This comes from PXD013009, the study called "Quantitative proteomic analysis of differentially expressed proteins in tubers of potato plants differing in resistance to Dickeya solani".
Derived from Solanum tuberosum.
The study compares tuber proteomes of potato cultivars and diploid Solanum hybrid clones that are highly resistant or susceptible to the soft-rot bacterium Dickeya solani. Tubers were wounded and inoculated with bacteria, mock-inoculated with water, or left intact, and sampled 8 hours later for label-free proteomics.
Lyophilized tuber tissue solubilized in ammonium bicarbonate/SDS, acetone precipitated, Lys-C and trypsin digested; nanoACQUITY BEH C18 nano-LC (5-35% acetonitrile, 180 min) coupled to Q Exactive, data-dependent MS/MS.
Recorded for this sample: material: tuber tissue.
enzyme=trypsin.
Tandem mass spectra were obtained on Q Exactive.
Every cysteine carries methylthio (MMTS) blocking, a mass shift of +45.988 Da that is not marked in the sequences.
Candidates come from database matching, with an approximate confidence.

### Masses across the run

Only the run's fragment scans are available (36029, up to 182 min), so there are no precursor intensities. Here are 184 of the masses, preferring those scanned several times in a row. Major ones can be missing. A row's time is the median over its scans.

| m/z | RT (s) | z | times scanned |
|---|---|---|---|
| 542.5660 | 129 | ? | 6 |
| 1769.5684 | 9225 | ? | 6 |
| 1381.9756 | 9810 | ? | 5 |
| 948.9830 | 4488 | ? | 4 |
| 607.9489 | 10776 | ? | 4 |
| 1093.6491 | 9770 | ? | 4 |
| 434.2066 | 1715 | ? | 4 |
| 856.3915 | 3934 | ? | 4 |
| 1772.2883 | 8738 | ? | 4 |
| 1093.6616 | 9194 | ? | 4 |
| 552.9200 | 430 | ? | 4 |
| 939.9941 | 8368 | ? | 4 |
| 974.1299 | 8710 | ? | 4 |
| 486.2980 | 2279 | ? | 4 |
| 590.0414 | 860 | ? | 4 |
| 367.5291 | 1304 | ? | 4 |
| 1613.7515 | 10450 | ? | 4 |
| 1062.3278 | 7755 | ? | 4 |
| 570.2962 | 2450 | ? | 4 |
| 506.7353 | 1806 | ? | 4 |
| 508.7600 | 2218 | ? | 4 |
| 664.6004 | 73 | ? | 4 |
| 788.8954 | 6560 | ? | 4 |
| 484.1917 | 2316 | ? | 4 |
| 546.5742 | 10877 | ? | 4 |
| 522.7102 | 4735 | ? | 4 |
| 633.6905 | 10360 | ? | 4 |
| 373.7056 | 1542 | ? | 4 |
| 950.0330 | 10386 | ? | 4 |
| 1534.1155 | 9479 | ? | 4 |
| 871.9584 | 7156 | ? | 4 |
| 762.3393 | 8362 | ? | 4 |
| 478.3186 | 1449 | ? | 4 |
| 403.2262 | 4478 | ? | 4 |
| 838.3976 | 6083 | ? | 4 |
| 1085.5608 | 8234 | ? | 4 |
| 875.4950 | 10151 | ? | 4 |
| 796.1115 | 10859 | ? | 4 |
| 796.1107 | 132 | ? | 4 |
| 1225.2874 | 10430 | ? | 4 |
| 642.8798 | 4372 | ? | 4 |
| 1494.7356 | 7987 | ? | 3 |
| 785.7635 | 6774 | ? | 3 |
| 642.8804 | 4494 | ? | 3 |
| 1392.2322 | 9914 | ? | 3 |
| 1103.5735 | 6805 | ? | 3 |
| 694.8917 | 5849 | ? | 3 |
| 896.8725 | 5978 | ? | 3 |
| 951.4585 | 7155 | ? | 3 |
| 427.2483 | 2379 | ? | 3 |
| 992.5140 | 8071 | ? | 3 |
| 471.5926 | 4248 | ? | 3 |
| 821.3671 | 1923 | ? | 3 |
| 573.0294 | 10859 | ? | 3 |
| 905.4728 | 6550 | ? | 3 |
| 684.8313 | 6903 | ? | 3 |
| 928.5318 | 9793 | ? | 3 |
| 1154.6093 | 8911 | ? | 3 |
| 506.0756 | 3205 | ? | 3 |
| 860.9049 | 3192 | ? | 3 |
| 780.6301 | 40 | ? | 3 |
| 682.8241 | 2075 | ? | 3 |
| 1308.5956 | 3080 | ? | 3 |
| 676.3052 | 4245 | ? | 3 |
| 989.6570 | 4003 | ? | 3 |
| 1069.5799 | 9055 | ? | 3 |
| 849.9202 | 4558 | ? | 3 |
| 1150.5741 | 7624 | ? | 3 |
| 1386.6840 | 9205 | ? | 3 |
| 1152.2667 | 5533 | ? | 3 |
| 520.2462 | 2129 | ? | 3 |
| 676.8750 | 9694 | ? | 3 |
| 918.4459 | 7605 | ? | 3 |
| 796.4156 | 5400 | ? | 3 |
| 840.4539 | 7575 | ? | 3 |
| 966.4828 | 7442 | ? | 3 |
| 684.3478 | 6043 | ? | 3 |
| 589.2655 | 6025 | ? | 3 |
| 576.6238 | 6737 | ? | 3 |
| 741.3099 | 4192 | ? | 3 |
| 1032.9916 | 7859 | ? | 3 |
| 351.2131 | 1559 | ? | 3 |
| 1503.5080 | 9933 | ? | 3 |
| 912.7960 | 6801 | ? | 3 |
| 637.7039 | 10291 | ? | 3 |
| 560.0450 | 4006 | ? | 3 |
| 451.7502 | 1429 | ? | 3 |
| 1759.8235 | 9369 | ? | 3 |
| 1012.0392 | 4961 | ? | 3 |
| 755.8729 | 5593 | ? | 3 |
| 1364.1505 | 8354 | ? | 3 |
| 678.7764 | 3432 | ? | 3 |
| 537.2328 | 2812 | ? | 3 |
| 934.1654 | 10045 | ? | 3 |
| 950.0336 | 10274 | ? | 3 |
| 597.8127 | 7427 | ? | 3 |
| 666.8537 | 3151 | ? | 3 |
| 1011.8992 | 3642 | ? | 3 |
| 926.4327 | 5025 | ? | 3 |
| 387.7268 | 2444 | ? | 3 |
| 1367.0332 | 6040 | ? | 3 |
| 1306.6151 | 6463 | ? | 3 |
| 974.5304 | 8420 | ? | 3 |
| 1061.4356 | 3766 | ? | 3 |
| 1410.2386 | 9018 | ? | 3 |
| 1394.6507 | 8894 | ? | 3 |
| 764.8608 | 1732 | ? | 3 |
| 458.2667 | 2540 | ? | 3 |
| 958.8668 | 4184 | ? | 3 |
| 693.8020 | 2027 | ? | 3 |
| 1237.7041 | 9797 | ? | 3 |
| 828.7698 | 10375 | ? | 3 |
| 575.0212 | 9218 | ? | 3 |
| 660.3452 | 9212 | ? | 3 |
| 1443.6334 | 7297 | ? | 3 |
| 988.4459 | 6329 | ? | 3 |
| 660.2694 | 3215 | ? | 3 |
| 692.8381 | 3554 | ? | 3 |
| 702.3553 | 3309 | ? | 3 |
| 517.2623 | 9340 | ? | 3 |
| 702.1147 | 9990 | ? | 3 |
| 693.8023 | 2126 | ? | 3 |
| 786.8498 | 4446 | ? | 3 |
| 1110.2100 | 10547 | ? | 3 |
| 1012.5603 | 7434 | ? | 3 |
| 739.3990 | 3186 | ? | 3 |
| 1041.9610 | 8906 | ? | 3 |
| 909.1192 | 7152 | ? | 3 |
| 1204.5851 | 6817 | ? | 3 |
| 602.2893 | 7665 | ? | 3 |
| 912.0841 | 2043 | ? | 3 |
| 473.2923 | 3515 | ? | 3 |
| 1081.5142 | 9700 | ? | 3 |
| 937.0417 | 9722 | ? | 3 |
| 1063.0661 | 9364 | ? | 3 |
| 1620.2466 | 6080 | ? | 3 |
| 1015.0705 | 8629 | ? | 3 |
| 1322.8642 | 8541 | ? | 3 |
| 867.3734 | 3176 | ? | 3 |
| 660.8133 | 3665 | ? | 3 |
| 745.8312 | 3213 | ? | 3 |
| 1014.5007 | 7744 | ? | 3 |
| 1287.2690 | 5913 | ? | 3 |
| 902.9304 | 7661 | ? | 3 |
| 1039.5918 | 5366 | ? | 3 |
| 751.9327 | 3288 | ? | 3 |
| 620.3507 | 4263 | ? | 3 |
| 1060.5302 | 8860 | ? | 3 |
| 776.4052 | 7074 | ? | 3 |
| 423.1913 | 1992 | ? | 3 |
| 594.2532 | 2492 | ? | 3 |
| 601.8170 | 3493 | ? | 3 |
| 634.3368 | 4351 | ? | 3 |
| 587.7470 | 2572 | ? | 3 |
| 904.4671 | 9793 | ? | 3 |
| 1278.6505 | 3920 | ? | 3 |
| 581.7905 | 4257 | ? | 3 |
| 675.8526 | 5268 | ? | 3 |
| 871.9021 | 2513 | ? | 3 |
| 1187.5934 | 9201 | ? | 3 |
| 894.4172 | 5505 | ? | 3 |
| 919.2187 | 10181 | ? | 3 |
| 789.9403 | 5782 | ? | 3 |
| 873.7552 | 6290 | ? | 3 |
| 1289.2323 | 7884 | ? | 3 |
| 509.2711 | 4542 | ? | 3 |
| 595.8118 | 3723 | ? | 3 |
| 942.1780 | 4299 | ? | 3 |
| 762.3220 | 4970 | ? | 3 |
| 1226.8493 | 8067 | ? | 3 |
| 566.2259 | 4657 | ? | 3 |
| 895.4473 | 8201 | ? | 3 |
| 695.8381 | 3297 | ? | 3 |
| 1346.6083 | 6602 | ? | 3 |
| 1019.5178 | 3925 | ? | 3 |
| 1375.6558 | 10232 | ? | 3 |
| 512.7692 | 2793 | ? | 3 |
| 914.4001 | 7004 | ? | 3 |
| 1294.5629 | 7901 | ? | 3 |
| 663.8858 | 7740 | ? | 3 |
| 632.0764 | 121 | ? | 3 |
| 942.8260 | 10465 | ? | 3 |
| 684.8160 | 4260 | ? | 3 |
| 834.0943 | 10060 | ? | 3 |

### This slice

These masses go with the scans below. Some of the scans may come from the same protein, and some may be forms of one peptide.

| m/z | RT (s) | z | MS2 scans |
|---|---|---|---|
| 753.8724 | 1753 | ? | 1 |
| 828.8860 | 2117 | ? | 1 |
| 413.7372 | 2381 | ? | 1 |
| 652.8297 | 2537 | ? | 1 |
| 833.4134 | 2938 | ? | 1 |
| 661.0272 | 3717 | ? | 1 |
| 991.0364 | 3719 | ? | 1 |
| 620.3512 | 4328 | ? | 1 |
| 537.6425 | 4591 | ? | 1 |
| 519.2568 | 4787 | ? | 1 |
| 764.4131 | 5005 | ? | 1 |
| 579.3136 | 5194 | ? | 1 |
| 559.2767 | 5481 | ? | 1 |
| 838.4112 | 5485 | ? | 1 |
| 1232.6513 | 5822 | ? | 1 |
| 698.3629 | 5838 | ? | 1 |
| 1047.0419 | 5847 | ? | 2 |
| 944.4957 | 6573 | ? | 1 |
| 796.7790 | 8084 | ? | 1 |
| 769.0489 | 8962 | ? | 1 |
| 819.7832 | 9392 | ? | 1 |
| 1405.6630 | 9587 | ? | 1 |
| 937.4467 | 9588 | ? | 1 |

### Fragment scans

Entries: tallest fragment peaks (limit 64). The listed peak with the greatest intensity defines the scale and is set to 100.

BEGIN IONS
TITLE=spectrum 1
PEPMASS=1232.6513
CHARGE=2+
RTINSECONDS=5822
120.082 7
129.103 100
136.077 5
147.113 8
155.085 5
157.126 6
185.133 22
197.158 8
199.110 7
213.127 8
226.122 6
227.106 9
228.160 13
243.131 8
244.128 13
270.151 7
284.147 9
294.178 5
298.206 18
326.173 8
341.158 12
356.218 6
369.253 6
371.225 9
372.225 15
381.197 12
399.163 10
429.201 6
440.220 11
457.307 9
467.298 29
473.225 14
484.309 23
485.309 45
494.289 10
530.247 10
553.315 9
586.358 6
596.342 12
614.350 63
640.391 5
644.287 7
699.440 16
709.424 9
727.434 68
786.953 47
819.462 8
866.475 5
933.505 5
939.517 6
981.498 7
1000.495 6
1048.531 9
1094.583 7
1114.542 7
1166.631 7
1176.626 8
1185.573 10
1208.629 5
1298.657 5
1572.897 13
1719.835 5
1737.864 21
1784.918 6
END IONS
Peak labels: 473.225 = y4, 530.247 = y5 +G, 644.287 = y6 +N, 1000.495 = y9 +KDI, 1114.542 = y10 +N, 1185.573 = y11 +A, 1298.657 = y12 +I, 1737.864 = y17, 244.128 = b3 +SGV, 372.225 = b4 +K, 485.309 = b5 +L, 614.350 = b6 +E, 727.434 = b7 +I, 939.517 = b9 +PD, 1166.631 = b12 +GAV, 1719.835 = y17-H2O, 981.498 = y19-H2O^2+, 226.122 = b3-H2O, 467.298 = b5-H2O, 596.342 = b6-H2O, 709.424 = b7-H2O, 586.358 = a6, 699.440 = a7, 326.173 = IPD internal, 356.218 = LEI internal, 484.309 = KLEI internal
Possible peptides:
1. SGVKLEIPDGAVIANKDINGPEDI: 99%
Source protein: UTP--glucose-1-phosphate uridylyltransferase (P19595)

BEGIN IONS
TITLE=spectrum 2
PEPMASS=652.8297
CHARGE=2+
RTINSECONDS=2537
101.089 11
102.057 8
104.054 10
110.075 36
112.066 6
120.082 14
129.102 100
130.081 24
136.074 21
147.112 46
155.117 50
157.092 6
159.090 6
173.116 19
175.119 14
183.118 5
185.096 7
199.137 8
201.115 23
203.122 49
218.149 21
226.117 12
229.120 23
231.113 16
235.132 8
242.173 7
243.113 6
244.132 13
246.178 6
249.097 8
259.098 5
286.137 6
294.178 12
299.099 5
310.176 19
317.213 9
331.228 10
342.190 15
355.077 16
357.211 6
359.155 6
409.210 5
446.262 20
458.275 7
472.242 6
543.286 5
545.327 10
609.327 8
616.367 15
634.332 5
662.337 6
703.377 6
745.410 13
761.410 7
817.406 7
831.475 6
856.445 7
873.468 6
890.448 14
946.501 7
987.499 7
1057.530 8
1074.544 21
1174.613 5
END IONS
Peak labels: 147.112 = y1 +K, 218.149 = y2 +A, 331.228 = y3 +I, 446.262 = y4 +D, 545.327 = y5 +V, 616.367 = y6 +A, 745.410 = y7 +E, 873.468 = y8 +Q, 987.499 = y9 +N, 1074.544 = y10 +S, 231.113 = b2 +VM, 129.102 = y1-H2O, 856.445 = y8-NH3, 1057.530 = y10-NH3, 203.122 = a2, 286.137 = AVD internal, 104.054 = imm(M)
Possible peptides:
1. VMSNQEAVDIAK: 99%
Source protein: PPM-type phosphatase domain-containing protein (KY290_005313, A0ABQ7WDR7)

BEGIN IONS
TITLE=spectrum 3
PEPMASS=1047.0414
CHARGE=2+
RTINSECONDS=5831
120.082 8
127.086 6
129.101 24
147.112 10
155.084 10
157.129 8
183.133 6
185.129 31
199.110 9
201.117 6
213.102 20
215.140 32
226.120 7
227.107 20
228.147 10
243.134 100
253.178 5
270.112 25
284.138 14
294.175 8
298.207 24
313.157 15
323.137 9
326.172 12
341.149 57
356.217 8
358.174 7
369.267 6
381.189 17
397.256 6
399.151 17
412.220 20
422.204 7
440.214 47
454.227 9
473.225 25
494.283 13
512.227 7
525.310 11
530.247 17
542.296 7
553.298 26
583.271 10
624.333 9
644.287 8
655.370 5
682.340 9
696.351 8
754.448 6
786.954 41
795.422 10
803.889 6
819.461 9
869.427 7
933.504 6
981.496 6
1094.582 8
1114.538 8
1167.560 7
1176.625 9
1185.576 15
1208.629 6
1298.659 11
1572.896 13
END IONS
Relative to scan 1, the neutral mass is about 371.22 Da lighter. Shared peaks include scan 1's y4, y5, y6, y10, y11 and y12. Moved by the same mass: that scan's b6 to 243.134 (b2 here), b7 to 356.217 (b3 here), b12 to 795.422 (b8 here).
Peak labels: 473.225 = y4, 530.247 = y5 +G, 644.287 = y6 +N, 1114.538 = y10, 1185.576 = y11 +A, 1298.659 = y12 +I, 243.134 = b2 +LE, 356.217 = b3 +I, 696.351 = b7, 795.422 = b8 +V, 981.496 = b19^2+, 1167.560 = y11-H2O, 215.140 = a2, 326.172 = IPD internal, 358.174 = NKD internal, 399.151 = GPED internal, 440.214 = PDGAV internal, 553.298 = PDGAVI internal
Possible peptides:
1. LEIPDGAVIANKDINGPEDI: 99%
Source protein: UTP--glucose-1-phosphate uridylyltransferase (P19595)

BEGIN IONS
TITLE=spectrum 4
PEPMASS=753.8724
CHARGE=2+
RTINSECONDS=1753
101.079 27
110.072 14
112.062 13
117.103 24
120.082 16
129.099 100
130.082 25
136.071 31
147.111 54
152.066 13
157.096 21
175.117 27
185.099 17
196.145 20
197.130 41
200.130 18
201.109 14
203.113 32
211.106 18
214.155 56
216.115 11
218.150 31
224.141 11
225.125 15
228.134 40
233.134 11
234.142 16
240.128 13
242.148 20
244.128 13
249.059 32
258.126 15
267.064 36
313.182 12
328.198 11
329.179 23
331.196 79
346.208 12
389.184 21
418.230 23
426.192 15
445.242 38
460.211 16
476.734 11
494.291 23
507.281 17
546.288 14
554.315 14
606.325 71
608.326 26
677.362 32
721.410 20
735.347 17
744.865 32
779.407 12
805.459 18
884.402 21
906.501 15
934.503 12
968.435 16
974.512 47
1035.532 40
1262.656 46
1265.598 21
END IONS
Peak labels: 147.111 = y1 +K, 218.150 = y2 +A, 346.208 = y3 +Q, 606.325 = y5 +PY, 677.362 = y6 +A, 805.459 = y7 +K, 934.503 = y8 +E, 1265.598 = y11 +SDE, 242.148 = b2 +QL, 329.179 = b3 +S, 328.198 = y3-H2O, 224.141 = b2-H2O, 225.125 = b2-NH3, 426.192 = b4-H2O, 884.402 = b8-NH3, 214.155 = a2, 744.865 = prec-H2O^2+, 389.184 = PYQ internal
Possible peptides:
1. QLSDEEKAPYQAK: 99%
Source protein: HMG box domain-containing protein (KY290_016105, A0ABQ7VWH0)

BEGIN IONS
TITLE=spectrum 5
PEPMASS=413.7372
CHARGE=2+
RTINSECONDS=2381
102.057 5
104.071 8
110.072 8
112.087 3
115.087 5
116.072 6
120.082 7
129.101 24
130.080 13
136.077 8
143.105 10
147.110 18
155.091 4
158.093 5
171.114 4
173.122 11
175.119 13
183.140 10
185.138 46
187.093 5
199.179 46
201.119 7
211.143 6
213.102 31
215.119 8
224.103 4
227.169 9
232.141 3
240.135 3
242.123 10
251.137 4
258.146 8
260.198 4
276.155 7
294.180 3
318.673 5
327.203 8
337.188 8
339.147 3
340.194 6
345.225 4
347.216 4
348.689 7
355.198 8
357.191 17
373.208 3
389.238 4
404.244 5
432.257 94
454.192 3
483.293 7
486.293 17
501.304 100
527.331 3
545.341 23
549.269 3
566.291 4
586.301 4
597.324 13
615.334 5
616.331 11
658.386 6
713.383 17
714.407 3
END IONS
Peak labels: 147.110 = y1 +K, 260.198 = y2 +I, 404.244 = y4 +GS, 501.304 = y5 +P, 616.331 = y6 +D, 713.383 = y7 +P, 357.191 = y7^2+, 211.143 = b2 +IP, 129.101 = y1-H2O, 483.293 = y5-H2O, 549.269 = b6-H2O, 240.135 = GSI-H2O internal, 258.146 = GSI internal, 355.198 = PGSI internal, 454.192 = PDPGS internal
Possible peptides:
1. IPDPGSIK: 95%
Source protein: Water stress and hypersensitive response domain-containing protein (KY290_004068, A0ABQ7WWY3)

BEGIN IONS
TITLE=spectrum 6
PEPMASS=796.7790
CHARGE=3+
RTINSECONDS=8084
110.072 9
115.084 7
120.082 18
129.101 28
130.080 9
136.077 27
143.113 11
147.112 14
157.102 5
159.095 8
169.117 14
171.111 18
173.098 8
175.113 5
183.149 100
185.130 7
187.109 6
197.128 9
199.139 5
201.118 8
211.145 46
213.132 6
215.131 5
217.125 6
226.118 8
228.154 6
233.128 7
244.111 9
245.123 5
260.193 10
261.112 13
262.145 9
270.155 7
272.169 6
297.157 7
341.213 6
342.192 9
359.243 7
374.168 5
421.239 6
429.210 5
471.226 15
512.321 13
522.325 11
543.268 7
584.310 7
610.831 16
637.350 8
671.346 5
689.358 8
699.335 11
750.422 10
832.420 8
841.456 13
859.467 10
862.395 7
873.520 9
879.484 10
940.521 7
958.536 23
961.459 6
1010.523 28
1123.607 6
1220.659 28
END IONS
Peak labels: 147.112 = y1 +K, 260.193 = y2 +L, 522.325 = y4 +YV, 637.350 = y5 +D, 879.484 = y7 +EI, 1010.523 = y8 +M, 1123.607 = y9 +I, 1220.659 = y10 +P, 610.831 = y10^2+, 171.111 = b2 +VA, 512.321 = b5 +VKN, 859.467 = b8 +PYS, 958.536 = b9 +V, 129.101 = y1-H2O, 841.456 = b8-H2O, 421.239 = b8-H2O^2+, 940.521 = b9-H2O, 471.226 = PIME internal, 584.310 = PIMEI internal, 699.335 = PIMEID internal, 136.077 = imm(Y)
Possible peptides:
1. VAVKNPYSVPIPIMEIDYVLK: 99%
Source protein: Water stress and hypersensitive response domain-containing protein (KY290_004068, A0ABQ7WWY3)

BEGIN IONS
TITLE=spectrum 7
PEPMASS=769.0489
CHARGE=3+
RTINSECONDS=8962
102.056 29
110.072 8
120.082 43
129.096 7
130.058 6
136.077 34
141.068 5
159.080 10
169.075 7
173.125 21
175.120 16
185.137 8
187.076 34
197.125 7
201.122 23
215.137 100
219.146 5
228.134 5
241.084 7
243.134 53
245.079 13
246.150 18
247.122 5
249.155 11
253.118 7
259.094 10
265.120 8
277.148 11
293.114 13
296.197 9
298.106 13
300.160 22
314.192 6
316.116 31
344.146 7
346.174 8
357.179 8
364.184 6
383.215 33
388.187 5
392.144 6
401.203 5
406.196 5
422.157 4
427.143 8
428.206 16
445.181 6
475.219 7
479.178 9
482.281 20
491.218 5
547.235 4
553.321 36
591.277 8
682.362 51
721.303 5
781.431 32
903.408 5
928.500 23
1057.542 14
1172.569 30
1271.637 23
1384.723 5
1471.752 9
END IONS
Peak labels: 175.120 = y1 +R, 383.215 = y3 +HA, 482.281 = y4 +V, 553.321 = y5 +A, 682.362 = y6 +E, 781.431 = y7 +V, 928.500 = y8 +F, 1057.542 = y9 +E, 1172.569 = y10 +D, 1271.637 = y11 +V, 1384.723 = y12 +I, 1471.752 = y13 +S, 243.134 = b2 +LE, 721.303 = b6, 903.408 = b8-H2O, 215.137 = a2, 201.122 = LS internal, 241.084 = EE-H2O internal, 245.079 = DE internal, 259.094 = EE internal, 265.120 = EY-CO internal, 293.114 = EY internal, 298.106 = EGE-H2O internal, 316.116 = EGE internal, 344.146 = VDE internal, 346.174 = YLS-H2O internal, 364.184 = YLS internal, 388.187 = EYL-H2O internal, 392.144 = DEF internal, 406.196 = EYL internal, 422.157 = EEY internal, 479.178 = GEEY internal, 102.056 = imm(E), 110.072 = imm(H), 120.082 = imm(F), 136.077 = imm(Y)
Possible peptides:
1. LEGEEYLSIVDEFVEAVHAR: 99%
Source protein: NAD-dependent malic enzyme 59 kDa isoform, mitochondrial (P37225)

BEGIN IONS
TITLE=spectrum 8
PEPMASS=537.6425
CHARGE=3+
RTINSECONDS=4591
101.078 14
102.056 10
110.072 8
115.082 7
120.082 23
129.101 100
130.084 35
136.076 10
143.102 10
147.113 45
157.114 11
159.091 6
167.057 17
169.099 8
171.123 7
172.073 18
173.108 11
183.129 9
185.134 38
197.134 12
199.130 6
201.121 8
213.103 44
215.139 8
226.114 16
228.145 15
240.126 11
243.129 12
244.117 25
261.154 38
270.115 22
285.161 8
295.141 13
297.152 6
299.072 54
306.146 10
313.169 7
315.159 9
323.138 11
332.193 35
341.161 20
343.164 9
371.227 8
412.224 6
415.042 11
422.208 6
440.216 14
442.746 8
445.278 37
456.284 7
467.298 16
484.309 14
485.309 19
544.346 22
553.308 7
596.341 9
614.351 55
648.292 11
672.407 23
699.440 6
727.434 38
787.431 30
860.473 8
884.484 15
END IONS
Against scan 1, this peptide measures about 853.38 Da lighter. The peaks in common include that scan's b5, b6 and b7. Moved by the same mass: that scan's y9 to 147.113 (y1 here), y10 to 261.154 (y2 here), y11 to 332.193 (y3 here), y12 to 445.278 (y4 here), y17 to 884.484 (y9 here).
Peak labels: 147.113 = y1 +K, 261.154 = y2 +N, 332.193 = y3 +A, 445.278 = y4 +I, 544.346 = y5 +V, 672.407 = y7 +GA, 787.431 = y8 +D, 884.484 = y9 +P, 442.746 = y9^2+, 485.309 = b5, 614.351 = b6 +E, 727.434 = b7 +I, 129.101 = y1-H2O, 467.298 = b5-H2O, 596.341 = b6-H2O, 699.440 = a7, 343.164 = DGAV internal, 371.227 = KLE internal, 440.216 = PDGAV internal, 102.056 = imm(E)
Possible peptides:
1. SGVKLEIPDGAVIANK: 99%
Source protein: UTP--glucose-1-phosphate uridylyltransferase (P19595)

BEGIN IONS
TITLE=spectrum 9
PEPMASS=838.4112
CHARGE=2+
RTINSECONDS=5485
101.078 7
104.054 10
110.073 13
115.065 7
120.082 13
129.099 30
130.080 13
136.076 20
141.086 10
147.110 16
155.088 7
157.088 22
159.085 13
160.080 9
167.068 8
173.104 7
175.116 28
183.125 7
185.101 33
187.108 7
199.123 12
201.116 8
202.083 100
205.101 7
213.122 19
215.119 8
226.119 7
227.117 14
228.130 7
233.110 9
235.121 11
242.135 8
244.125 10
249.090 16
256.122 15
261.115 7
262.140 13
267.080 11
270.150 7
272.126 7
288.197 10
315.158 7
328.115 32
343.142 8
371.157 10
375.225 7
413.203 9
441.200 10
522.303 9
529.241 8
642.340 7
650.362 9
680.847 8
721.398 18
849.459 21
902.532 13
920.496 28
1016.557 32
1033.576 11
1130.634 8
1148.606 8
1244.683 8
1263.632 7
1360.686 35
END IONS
Peak labels: 175.116 = y1 +R, 522.303 = y4 +AYI, 650.362 = y5 +Q, 721.398 = y6 +A, 849.459 = y7 +Q, 920.496 = y8 +A, 1033.576 = y9 +L, 1148.606 = y10 +D, 1263.632 = y11 +D, 1360.686 = y12 +P, 680.847 = y12^2+, 413.203 = b4, 1016.557 = y9-NH3, 328.115 = PDD internal, 441.200 = DIPD internal, 136.076 = imm(Y)
Possible peptides:
1. SDIPDDLAQAQAYIR: 90%
Source protein: Alpha-glucan water dikinase, chloroplastic (R1, Q9AWA5)

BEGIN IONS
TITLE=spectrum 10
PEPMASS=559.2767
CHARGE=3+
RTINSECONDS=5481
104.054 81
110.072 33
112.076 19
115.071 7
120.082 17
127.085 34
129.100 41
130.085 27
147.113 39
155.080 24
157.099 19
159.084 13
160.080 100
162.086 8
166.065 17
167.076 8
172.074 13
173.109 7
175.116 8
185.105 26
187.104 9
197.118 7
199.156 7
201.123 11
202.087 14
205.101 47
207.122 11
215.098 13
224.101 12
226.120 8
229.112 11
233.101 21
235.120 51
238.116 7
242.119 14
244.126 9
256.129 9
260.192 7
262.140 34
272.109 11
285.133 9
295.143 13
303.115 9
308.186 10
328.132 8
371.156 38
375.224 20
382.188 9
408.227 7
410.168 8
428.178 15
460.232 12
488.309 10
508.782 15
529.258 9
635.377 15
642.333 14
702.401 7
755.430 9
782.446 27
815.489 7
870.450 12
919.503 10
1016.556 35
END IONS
Peak labels: 147.113 = y1 +K, 262.140 = y2 +D, 375.224 = y3 +L, 488.309 = y4 +L, 635.377 = y5 +F, 782.446 = y6 +F, 919.503 = y7 +H, 1016.556 = y8 +P, 508.782 = y8^2+, 130.085 = y1-NH3, 272.109 = b3-H2O, 205.101 = a2, 238.116 = TGP-H2O internal, 256.129 = TGP internal, 371.156 = PSAD internal, 382.188 = PHF internal, 408.227 = FFL internal, 529.258 = PHFF internal, 104.054 = imm(M), 110.072 = imm(H), 120.082 = imm(F)
Possible peptides:
1. MTGPSADPHFFLLDK: 99%
Source protein: NAD-dependent malic enzyme 59 kDa isoform, mitochondrial (P37225)

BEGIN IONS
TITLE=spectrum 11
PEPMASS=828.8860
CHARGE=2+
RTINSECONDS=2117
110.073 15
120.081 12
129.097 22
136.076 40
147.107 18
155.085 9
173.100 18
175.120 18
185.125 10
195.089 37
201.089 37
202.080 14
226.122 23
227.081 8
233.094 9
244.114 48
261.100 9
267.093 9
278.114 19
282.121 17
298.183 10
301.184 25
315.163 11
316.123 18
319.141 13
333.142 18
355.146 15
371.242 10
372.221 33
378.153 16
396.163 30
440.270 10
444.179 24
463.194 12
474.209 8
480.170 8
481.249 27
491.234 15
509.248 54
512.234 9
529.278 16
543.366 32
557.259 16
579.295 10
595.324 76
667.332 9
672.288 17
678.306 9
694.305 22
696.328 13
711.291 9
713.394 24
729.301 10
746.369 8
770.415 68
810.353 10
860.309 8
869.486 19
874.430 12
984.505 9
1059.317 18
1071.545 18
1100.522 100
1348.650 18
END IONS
Peak labels: 372.221 = y3 +PQK, 746.369 = y7, 874.430 = y9 +GA, 1100.522 = y11 +PE, 201.089 = b2 +AE, 444.179 = b4 +DQ, 557.259 = b5 +L
Possible peptides:
1. AEDQLPEGASESAPQK: 90%
Source protein: OTU domain-containing protein (KY290_021800, A0ABQ7V2J2)

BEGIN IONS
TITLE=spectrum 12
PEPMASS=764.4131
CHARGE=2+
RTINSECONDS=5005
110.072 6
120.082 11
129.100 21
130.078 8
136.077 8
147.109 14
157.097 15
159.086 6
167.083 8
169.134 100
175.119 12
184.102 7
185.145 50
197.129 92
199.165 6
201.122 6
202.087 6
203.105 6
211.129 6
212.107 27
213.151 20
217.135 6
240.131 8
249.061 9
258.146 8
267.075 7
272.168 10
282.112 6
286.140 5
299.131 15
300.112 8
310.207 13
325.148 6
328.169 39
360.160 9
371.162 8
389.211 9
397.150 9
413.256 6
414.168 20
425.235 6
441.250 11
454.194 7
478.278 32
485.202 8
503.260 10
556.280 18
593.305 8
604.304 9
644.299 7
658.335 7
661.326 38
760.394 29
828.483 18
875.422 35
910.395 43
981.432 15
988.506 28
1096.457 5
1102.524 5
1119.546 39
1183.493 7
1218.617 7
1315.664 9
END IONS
Peak labels: 389.211 = y3 +NQK, 503.260 = y4 +N, 604.304 = y5 +T, 661.326 = y6 +G, 760.394 = y7 +V, 875.422 = y8 +D, 988.506 = y9 +L, 1119.546 = y10 +M, 1218.617 = y11 +V, 1315.664 = y12 +P, 658.335 = y12^2+, 258.146 = y2-NH3, 644.299 = y6-NH3, 1102.524 = y10-NH3, 328.169 = PVM internal, 360.160 = MLD internal, 441.250 = LPVM internal, 556.280 = PVMLD internal
Possible peptides:
1. VLPVMLDVGTNNQK: 99%
Source protein: NAD-dependent malic enzyme 59 kDa isoform, mitochondrial (P37225)

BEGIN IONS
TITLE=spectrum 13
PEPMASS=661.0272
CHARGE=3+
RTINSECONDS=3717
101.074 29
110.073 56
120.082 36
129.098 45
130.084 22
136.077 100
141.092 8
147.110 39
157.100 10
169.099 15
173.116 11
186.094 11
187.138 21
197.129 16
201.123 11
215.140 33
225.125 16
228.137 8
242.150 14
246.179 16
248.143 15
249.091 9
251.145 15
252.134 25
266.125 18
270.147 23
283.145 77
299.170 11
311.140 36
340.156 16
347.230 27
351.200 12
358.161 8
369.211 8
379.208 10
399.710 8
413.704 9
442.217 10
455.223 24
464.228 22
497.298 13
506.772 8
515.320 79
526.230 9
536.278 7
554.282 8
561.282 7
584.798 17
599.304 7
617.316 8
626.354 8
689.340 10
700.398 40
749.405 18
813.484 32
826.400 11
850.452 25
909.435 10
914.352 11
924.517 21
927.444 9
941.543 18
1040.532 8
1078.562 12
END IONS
Peak labels: 147.110 = y1 +K, 246.179 = y2 +V, 347.230 = y3 +T, 515.320 = y5 +PA, 700.398 = y7 +GQ, 813.484 = y8 +L, 941.543 = y9 +Q, 311.140 = b2 +YF, 561.282 = b4 +LH, 689.340 = b5 +Q, 826.400 = b6 +H, 413.704 = b6^2+, 927.444 = b7 +T, 464.228 = b7^2+, 1040.532 = b8 +I, 584.798 = b9^2+ +Q, 130.084 = y1-NH3, 201.123 = y4-NH3^2+, 626.354 = y6-NH3, 924.517 = y9-NH3, 909.435 = b7-H2O, 455.223 = b7-H2O^2+, 283.145 = a2, 197.129 = TI-H2O internal, 215.140 = TI internal, 242.150 = IQ internal, 252.134 = PAT-H2O internal, 266.125 = HQ internal, 270.147 = PAT internal, 299.170 = QLG internal, 369.211 = PATV internal, 379.208 = LHQ internal, 110.073 = imm(H), 120.082 = imm(F), 136.077 = imm(Y)
Possible peptides:
1. YFLHQHTIQLGQPATVK: 99%
Source protein: Proteasome subunit beta (KY290_030938, A0ABQ7U7Q9)

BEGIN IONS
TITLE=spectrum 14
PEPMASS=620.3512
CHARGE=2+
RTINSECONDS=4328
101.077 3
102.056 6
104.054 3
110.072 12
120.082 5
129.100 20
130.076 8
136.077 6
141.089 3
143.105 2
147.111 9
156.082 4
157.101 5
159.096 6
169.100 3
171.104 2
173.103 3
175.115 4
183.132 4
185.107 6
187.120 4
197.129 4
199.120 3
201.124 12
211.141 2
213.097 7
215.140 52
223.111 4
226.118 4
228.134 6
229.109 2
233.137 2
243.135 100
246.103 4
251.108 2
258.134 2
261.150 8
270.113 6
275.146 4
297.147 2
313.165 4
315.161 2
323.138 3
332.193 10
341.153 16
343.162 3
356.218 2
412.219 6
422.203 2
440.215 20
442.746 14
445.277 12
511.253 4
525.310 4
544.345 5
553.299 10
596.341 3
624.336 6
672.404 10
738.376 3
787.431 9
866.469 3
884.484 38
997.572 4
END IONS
Against scan 8, this peptide measures about 371.22 Da lighter. Shared peaks include that scan's y1, y3, y4, y5, y7, y8, y9 and y9^2+. Shifted by that mass: that scan's b6 to 243.135 (b2 here), b7 to 356.218 (b3 here).
Peak labels: 147.111 = y1 +K, 332.193 = y3 +AN, 445.277 = y4 +I, 544.345 = y5 +V, 672.404 = y7 +GA, 787.431 = y8 +D, 884.484 = y9 +P, 442.746 = y9^2+, 997.572 = y10 +I, 243.135 = b2 +LE, 356.218 = b3 +I, 866.469 = y9-H2O, 215.140 = a2, 228.134 = GAV internal, 343.162 = DGAV internal, 440.215 = PDGAV internal, 553.299 = PDGAVI internal, 102.056 = imm(E)
Possible peptides:
1. LEIPDGAVIANK: 99%
Source protein: UTP--glucose-1-phosphate uridylyltransferase (P19595)

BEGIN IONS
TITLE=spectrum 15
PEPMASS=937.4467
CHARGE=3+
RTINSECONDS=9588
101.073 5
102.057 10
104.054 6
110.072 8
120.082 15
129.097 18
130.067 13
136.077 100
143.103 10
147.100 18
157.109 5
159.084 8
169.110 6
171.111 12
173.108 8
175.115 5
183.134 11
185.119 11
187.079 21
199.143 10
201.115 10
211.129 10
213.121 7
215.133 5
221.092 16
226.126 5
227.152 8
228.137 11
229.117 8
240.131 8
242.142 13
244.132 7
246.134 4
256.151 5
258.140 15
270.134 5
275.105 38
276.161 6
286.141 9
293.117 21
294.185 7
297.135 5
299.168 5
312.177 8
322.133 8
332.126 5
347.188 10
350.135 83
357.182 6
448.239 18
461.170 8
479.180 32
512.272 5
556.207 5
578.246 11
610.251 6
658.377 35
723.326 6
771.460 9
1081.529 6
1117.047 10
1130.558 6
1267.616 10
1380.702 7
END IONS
Peak labels: 448.239 = y4, 658.377 = y6 +PI, 771.460 = y7 +I, 1130.558 = y10 +DED, 1267.616 = y11 +H, 1380.702 = y12 +L, 1081.529 = y19^2+, 1117.047 = y20^2+ +A, 350.135 = b3 +(ac)-SYG, 479.180 = b4 +E, 578.246 = b5 +V, 130.067 = y2-NH3^2+, 275.105 = b2-H2O, 332.126 = b3-H2O, 461.170 = b4-H2O, 102.057 = a1, 171.111 = VA internal, 221.092 = YG internal, 229.117 = EV internal, 286.141 = GEV internal, 512.272 = PITAE internal, 110.072 = imm(H), 136.077 = imm(Y)
Possible peptides:
1. (ac)-SYGEVACTYAALLLHDEDIPITAEK: 99%
Source protein: Acidic ribosomal protein P1a-like (Q307Z7)

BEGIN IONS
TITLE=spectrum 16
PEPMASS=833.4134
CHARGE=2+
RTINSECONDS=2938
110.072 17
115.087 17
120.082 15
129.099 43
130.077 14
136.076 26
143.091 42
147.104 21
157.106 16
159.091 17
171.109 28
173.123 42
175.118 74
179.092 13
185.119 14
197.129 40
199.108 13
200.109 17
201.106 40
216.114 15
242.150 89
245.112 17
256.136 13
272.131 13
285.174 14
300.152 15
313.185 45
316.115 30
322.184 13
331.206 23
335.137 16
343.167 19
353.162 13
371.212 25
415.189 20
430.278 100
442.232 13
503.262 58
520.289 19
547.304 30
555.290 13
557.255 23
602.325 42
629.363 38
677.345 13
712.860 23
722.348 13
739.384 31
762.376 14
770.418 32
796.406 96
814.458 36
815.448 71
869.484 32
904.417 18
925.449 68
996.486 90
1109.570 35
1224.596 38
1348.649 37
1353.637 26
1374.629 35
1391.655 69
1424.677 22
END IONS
Peak labels: 175.118 = y1 +R, 331.206 = y3 +GV, 430.278 = y4 +V, 602.325 = y6 +GD, 739.384 = y7 +H, 796.406 = y8 +G, 925.449 = y9 +E, 996.486 = y10 +A, 1109.570 = y11 +L, 555.290 = y11^2+, 1224.596 = y12 +D, 1353.637 = y13 +E, 1424.677 = y14 +A, 762.376 = y15^2+ +V, 242.150 = b3 +AAV, 313.185 = b4 +A, 442.232 = b5 +E, 557.255 = b6 +D, 1374.629 = b15-H2O, 115.087 = a2, 316.115 = AED internal, 110.072 = imm(H)
Possible peptides:
1. AAVAEDLAEGHGDVGVR: 99%
Source protein: a variant or close relative of NAD-dependent malic enzyme 59 kDa isoform, mitochondrial (P37225)

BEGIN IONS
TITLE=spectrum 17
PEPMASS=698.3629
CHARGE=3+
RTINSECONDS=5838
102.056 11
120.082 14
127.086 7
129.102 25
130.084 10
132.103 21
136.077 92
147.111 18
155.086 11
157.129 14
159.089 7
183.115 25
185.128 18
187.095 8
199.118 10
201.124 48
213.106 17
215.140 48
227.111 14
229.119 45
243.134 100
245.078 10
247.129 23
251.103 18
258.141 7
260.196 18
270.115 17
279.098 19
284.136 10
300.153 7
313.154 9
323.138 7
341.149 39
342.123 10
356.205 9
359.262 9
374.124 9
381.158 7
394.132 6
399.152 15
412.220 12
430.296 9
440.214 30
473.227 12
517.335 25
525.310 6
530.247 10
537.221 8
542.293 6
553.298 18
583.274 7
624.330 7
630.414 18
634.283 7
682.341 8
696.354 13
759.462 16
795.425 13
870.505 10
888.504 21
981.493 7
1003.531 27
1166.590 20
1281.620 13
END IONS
The same neutral mass as scan 3, in a different charge state and at about the same time. Shared peaks include that scan's b2, b7, b8, b19^2+, y4 and y5.
Peak labels: 132.103 = y1 +I, 247.129 = y2 +D, 473.227 = y4 +PE, 530.247 = y5 +G, 243.134 = b2 +LE, 696.354 = b7, 795.425 = b8 +V, 981.493 = b19^2+, 229.119 = y2-H2O, 215.140 = a2, 341.149 = PDGA internal, 399.152 = GPED internal, 440.214 = PDGAV internal, 553.298 = PDGAVI internal, 102.056 = imm(E)
Possible peptides:
1. LEIPDGAVIANKDINGPEDI: 90%
Source protein: UTP--glucose-1-phosphate uridylyltransferase (P19595)

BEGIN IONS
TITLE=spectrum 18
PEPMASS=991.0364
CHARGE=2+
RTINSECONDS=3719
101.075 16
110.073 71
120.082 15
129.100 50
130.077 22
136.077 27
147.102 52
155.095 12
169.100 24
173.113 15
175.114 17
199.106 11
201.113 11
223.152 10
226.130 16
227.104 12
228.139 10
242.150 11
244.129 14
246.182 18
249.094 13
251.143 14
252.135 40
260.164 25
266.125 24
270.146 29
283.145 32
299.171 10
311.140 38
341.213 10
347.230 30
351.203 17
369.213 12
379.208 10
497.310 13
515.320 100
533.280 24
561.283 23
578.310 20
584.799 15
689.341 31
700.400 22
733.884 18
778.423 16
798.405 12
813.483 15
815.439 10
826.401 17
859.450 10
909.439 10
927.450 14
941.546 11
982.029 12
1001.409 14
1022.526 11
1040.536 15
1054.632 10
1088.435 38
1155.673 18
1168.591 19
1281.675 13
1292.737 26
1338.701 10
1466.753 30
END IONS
Same neutral mass as scan 13, at another charge and at about the same time. Recurring here: scan 13's b8, b9^2+, y2, y3, y5, y7, y8 and y9.
Peak labels: 246.182 = y2 +VK, 347.230 = y3 +T, 515.320 = y5 +PA, 700.400 = y7 +GQ, 813.483 = y8 +L, 941.546 = y9 +Q, 1054.632 = y10 +I, 1155.673 = y11 +T, 1292.737 = y12 +H, 311.140 = b2 +YF, 561.283 = b4 +LH, 689.341 = b5 +Q, 826.401 = b6 +H, 927.450 = b7 +T, 1040.536 = b8 +I, 1168.591 = b9 +Q, 584.799 = b9^2+, 1281.675 = b10 +L, 1338.701 = b11 +G, 1466.753 = b12 +Q, 733.884 = b12^2+, 497.310 = y5-H2O, 909.439 = b7-H2O, 1022.526 = b8-H2O, 859.450 = b15-H2O^2+, 283.145 = a2, 798.405 = a6, 982.029 = prec-H2O^2+, 242.150 = IQ internal, 252.135 = PAT-H2O internal, 266.125 = HQ internal, 270.146 = PAT internal, 299.171 = QLG internal, 369.213 = PATV internal, 379.208 = LHQ internal, 110.073 = imm(H), 120.082 = imm(F), 136.077 = imm(Y)
Possible peptides:
1. YFLHQHTIQLGQPATVK: 99%
Source protein: Proteasome subunit beta (KY290_030938, A0ABQ7U7Q9)

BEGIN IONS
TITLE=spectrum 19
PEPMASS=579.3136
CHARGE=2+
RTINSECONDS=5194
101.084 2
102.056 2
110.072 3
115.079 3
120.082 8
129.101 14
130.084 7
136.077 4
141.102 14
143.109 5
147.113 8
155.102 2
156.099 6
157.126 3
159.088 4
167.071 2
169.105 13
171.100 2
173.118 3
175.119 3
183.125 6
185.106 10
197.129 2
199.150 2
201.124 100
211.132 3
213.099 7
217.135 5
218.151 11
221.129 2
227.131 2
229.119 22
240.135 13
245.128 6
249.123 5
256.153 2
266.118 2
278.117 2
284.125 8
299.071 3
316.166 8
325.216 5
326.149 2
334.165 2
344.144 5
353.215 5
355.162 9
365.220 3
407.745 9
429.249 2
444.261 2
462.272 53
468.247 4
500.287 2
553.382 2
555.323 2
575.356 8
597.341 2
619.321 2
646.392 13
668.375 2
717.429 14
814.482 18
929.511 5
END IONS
Peak labels: 147.113 = y1 +K, 218.151 = y2 +A, 365.220 = y3 +F, 462.272 = y4 +P, 575.356 = y5 +L, 646.392 = y6 +A, 717.429 = y7 +A, 814.482 = y8 +P, 407.745 = y8^2+, 929.511 = y9 +D, 229.119 = b2 +DI, 344.144 = b3 +D, 129.101 = y1-H2O, 444.261 = y4-H2O, 201.124 = a2, 217.135 = PF-CO internal, 240.135 = PAA internal, 245.128 = PF internal, 284.125 = DPA internal, 316.166 = PFA internal, 353.215 = PAAL internal, 355.162 = DPAA internal, 429.249 = ALPF internal, 597.341 = PAALPF internal, 120.082 = imm(F)
Possible peptides:
1. DIDPAALPFAK: 99%
Source protein: NAD-dependent malic enzyme 59 kDa isoform, mitochondrial (P37225)

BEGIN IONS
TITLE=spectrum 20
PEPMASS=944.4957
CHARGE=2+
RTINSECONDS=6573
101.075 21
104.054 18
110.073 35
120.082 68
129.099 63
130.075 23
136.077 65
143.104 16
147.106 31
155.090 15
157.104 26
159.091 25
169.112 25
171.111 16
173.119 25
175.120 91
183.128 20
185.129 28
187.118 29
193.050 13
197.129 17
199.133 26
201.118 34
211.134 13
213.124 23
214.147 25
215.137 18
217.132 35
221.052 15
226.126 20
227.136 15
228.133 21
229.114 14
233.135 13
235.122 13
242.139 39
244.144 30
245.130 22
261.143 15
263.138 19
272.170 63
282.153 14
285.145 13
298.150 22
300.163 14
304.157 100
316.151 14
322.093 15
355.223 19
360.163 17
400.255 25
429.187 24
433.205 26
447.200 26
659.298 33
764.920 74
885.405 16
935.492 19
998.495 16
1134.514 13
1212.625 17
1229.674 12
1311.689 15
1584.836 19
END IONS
Peak labels: 175.120 = y1 +R, 304.157 = y2 +E, 433.205 = y3 +E, 659.298 = y5 +PE, 764.920 = y13^2+, 245.130 = b2 +ML, 360.163 = b3 +D, 1229.674 = b11, 1584.836 = b14 +PEE, 885.405 = y7-NH3, 998.495 = y8-NH3, 1212.625 = y10-NH3, 1311.689 = y11-NH3, 429.187 = b4-H2O, 935.492 = prec-H2O^2+, 316.151 = LDS internal, 104.054 = imm(M)
Possible peptides:
1. MLDSIVTLLSRPEEER: 90%
Source protein: Importin N-terminal domain-containing protein (KY290_002402, A0ABQ7WS32)

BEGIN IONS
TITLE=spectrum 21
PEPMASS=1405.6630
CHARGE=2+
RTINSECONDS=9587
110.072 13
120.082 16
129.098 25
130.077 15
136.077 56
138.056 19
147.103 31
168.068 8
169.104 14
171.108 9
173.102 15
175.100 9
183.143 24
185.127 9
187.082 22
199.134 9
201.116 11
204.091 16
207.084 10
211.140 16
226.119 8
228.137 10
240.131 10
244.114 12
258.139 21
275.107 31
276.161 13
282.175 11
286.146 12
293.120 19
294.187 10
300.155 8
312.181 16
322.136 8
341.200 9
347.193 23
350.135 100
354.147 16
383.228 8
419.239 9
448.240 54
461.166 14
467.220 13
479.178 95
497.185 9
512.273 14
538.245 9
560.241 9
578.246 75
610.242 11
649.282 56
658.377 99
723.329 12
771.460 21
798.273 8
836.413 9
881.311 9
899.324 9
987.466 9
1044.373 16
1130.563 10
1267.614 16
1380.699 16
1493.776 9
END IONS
Same neutral mass as scan 15, at another charge and at about the same time. The peaks in common include that scan's b4, b5, y4, y6, y7, y10, y11 and y12.
Peak labels: 347.193 = y3 +AEK, 448.240 = y4 +T, 658.377 = y6 +PI, 771.460 = y7 +I, 1130.563 = y10 +DED, 1267.614 = y11 +H, 1380.699 = y12 +L, 1493.776 = y13 +L, 350.135 = b3 +(ac)-SYG, 479.178 = b4 +E, 578.246 = b5 +V, 649.282 = b6 +A, 798.273 = b7 +C, 899.324 = b8 +T, 461.166 = b4-H2O, 560.241 = b5-H2O, 881.311 = b8-H2O, 1044.373 = b9-H2O, 322.136 = a3, 185.127 = AL internal, 300.155 = EVA internal, 383.228 = PITA internal, 512.273 = PITAE internal, 110.072 = imm(H), 136.077 = imm(Y)
Possible peptides:
1. (ac)-SYGEVACTYAALLLHDEDIPITAEK: 99%
Source protein: Acidic ribosomal protein P1a-like (Q307Z7)

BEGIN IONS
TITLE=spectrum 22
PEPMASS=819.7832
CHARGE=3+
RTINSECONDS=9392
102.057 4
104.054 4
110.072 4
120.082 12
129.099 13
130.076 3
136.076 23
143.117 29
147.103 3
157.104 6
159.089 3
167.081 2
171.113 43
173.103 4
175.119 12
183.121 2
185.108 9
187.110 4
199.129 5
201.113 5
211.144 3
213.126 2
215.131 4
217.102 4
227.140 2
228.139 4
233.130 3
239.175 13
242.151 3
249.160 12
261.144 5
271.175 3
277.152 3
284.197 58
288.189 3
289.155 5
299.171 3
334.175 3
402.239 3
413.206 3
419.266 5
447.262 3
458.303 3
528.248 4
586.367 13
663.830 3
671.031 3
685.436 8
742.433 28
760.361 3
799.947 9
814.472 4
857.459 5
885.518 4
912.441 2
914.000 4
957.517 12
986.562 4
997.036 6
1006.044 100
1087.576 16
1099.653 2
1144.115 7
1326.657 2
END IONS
Peak labels: 175.119 = y1 +R, 458.303 = y4 +AVL, 586.367 = y6 +GA, 685.436 = y7 +V, 814.472 = y8 +E, 885.518 = y9 +A, 986.562 = y10 +T, 1099.653 = y11 +I, 742.433 = y14^2+ +IRD, 799.947 = y15^2+ +D, 857.459 = y16^2+ +D, 914.000 = y17^2+ +I, 957.517 = y18^2+ +S, 1006.044 = y19^2+ +P, 1144.115 = y21^2+ +LY, 171.113 = b2 +GI, 284.197 = b3 +L, 447.262 = b4 +Y, 1087.576 = b10, 271.175 = y2-NH3, 997.036 = y19-H2O^2+, 143.117 = a2, 419.266 = a4, 242.151 = AAV internal, 249.160 = LY-CO internal, 277.152 = LY internal, 299.171 = VGAA internal, 413.206 = PSID internal, 136.076 = imm(Y)
Possible peptides:
1. GILYPSIDDIRDITAEVGAAVLR: 99%
Source protein: NAD-dependent malic enzyme 59 kDa isoform, mitochondrial (P37225)

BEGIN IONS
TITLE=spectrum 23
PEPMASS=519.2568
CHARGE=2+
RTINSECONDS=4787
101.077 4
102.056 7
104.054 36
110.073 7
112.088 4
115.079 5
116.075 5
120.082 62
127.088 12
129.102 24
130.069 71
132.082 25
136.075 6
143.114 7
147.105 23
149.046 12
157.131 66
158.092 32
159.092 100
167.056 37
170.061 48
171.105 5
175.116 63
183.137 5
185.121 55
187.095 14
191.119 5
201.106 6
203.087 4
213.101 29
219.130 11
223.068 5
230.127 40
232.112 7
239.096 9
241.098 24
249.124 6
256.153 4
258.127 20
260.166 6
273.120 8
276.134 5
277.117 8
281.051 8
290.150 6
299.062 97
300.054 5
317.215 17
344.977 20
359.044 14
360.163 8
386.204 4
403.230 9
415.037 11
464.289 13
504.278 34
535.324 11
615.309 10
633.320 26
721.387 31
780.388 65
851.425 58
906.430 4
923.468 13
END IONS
Peak labels: 290.150 = y2 +DR, 403.230 = y3 +L, 504.278 = y4 +T, 633.320 = y5 +E, 780.388 = y6 +F, 851.425 = y7 +A, 258.127 = b2 +WA, 158.092 = y1-NH3, 273.120 = y2-NH3, 386.204 = y3-NH3, 615.309 = y5-H2O, 230.127 = a2, 102.056 = imm(E), 112.088 = imm(R-NH3), 120.082 = imm(F), 159.092 = imm(W)
Possible peptides:
1. WAFETLDR: 99%
Source protein: NAD-dependent malic enzyme 59 kDa isoform, mitochondrial (P37225)

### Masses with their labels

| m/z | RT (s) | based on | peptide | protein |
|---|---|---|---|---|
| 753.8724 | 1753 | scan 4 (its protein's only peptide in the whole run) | QLSDEEKAPYQAK | HMG box domain-containing protein (A0ABQ7VWH0) (rests on one peptide) |
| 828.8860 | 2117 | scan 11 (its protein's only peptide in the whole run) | AEDQLPEGASESAPQK | OTU domain-containing protein (A0ABQ7V2J2) (rests on one peptide) |
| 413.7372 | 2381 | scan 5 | IPDPGSIK | Water stress and hypersensitive response domain-containing protein (A0ABQ7WWY3) |
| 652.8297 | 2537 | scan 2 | VMSNQEAVDIAK | PPM-type phosphatase domain-containing protein (A0ABQ7WDR7) |
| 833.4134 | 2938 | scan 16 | AAVAEDLAEGHGDVGVR | a variant or close relative of NAD-dependent malic enzyme 59 kDa isoform, mitochondrial (P37225) |
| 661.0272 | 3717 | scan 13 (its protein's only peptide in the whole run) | YFLHQHTIQLGQPATVK | Proteasome subunit beta (A0ABQ7U7Q9) (rests on one peptide) |
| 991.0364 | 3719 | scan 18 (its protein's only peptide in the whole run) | YFLHQHTIQLGQPATVK | Proteasome subunit beta (A0ABQ7U7Q9) (rests on one peptide) |
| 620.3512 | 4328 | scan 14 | LEIPDGAVIANK | UTP--glucose-1-phosphate uridylyltransferase (P19595) |
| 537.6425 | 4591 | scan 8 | SGVKLEIPDGAVIANK | UTP--glucose-1-phosphate uridylyltransferase (P19595) |
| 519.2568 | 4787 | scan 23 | WAFETLDR | NAD-dependent malic enzyme 59 kDa isoform, mitochondrial (P37225) |
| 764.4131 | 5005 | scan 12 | VLPVMLDVGTNNQK | NAD-dependent malic enzyme 59 kDa isoform, mitochondrial (P37225) |
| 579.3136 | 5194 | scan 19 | DIDPAALPFAK | NAD-dependent malic enzyme 59 kDa isoform, mitochondrial (P37225) |
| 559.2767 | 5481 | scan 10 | MTGPSADPHFFLLDK | NAD-dependent malic enzyme 59 kDa isoform, mitochondrial (P37225) |
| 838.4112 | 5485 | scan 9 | SDIPDDLAQAQAYIR | R1 |
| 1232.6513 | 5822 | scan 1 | SGVKLEIPDGAVIANKDINGPEDI | UTP--glucose-1-phosphate uridylyltransferase (P19595) |
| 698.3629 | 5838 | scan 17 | LEIPDGAVIANKDINGPEDI | UTP--glucose-1-phosphate uridylyltransferase (P19595) |
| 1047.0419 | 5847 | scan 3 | LEIPDGAVIANKDINGPEDI | UTP--glucose-1-phosphate uridylyltransferase (P19595) |
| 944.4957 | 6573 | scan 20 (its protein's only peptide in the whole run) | MLDSIVTLLSRPEEER | Importin N-terminal domain-containing protein (A0ABQ7WS32) (rests on one peptide) |
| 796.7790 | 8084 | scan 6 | VAVKNPYSVPIPIMEIDYVLK | Water stress and hypersensitive response domain-containing protein (A0ABQ7WWY3) |
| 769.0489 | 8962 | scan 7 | LEGEEYLSIVDEFVEAVHAR | NAD-dependent malic enzyme 59 kDa isoform, mitochondrial (P37225) |
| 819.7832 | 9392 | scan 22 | GILYPSIDDIRDITAEVGAAVLR | NAD-dependent malic enzyme 59 kDa isoform, mitochondrial (P37225) |
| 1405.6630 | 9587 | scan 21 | (ac)-SYGEVACTYAALLLHDEDIPITAEK | Acidic ribosomal protein P1a-like (Q307Z7) |
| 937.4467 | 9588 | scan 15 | (ac)-SYGEVACTYAALLLHDEDIPITAEK | Acidic ribosomal protein P1a-like (Q307Z7) |

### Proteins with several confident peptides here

- Scans 1, 3, 8, 14 and 17: 4 peptides of UTP--glucose-1-phosphate uridylyltransferase (P19595). These scans cover residues 454-477 of its 477 residues.
- Scans 5 and 6: 2 peptides of Water stress and hypersensitive response domain-containing protein (KY290_004068, A0ABQ7WWY3). These scans cover residues 44-64 and 75-82 of its 176 residues.
- Scans 7, 10, 12, 16, 19, 22 and 23: 7 peptides of NAD-dependent malic enzyme 59 kDa isoform, mitochondrial (P37225) or of its close relatives.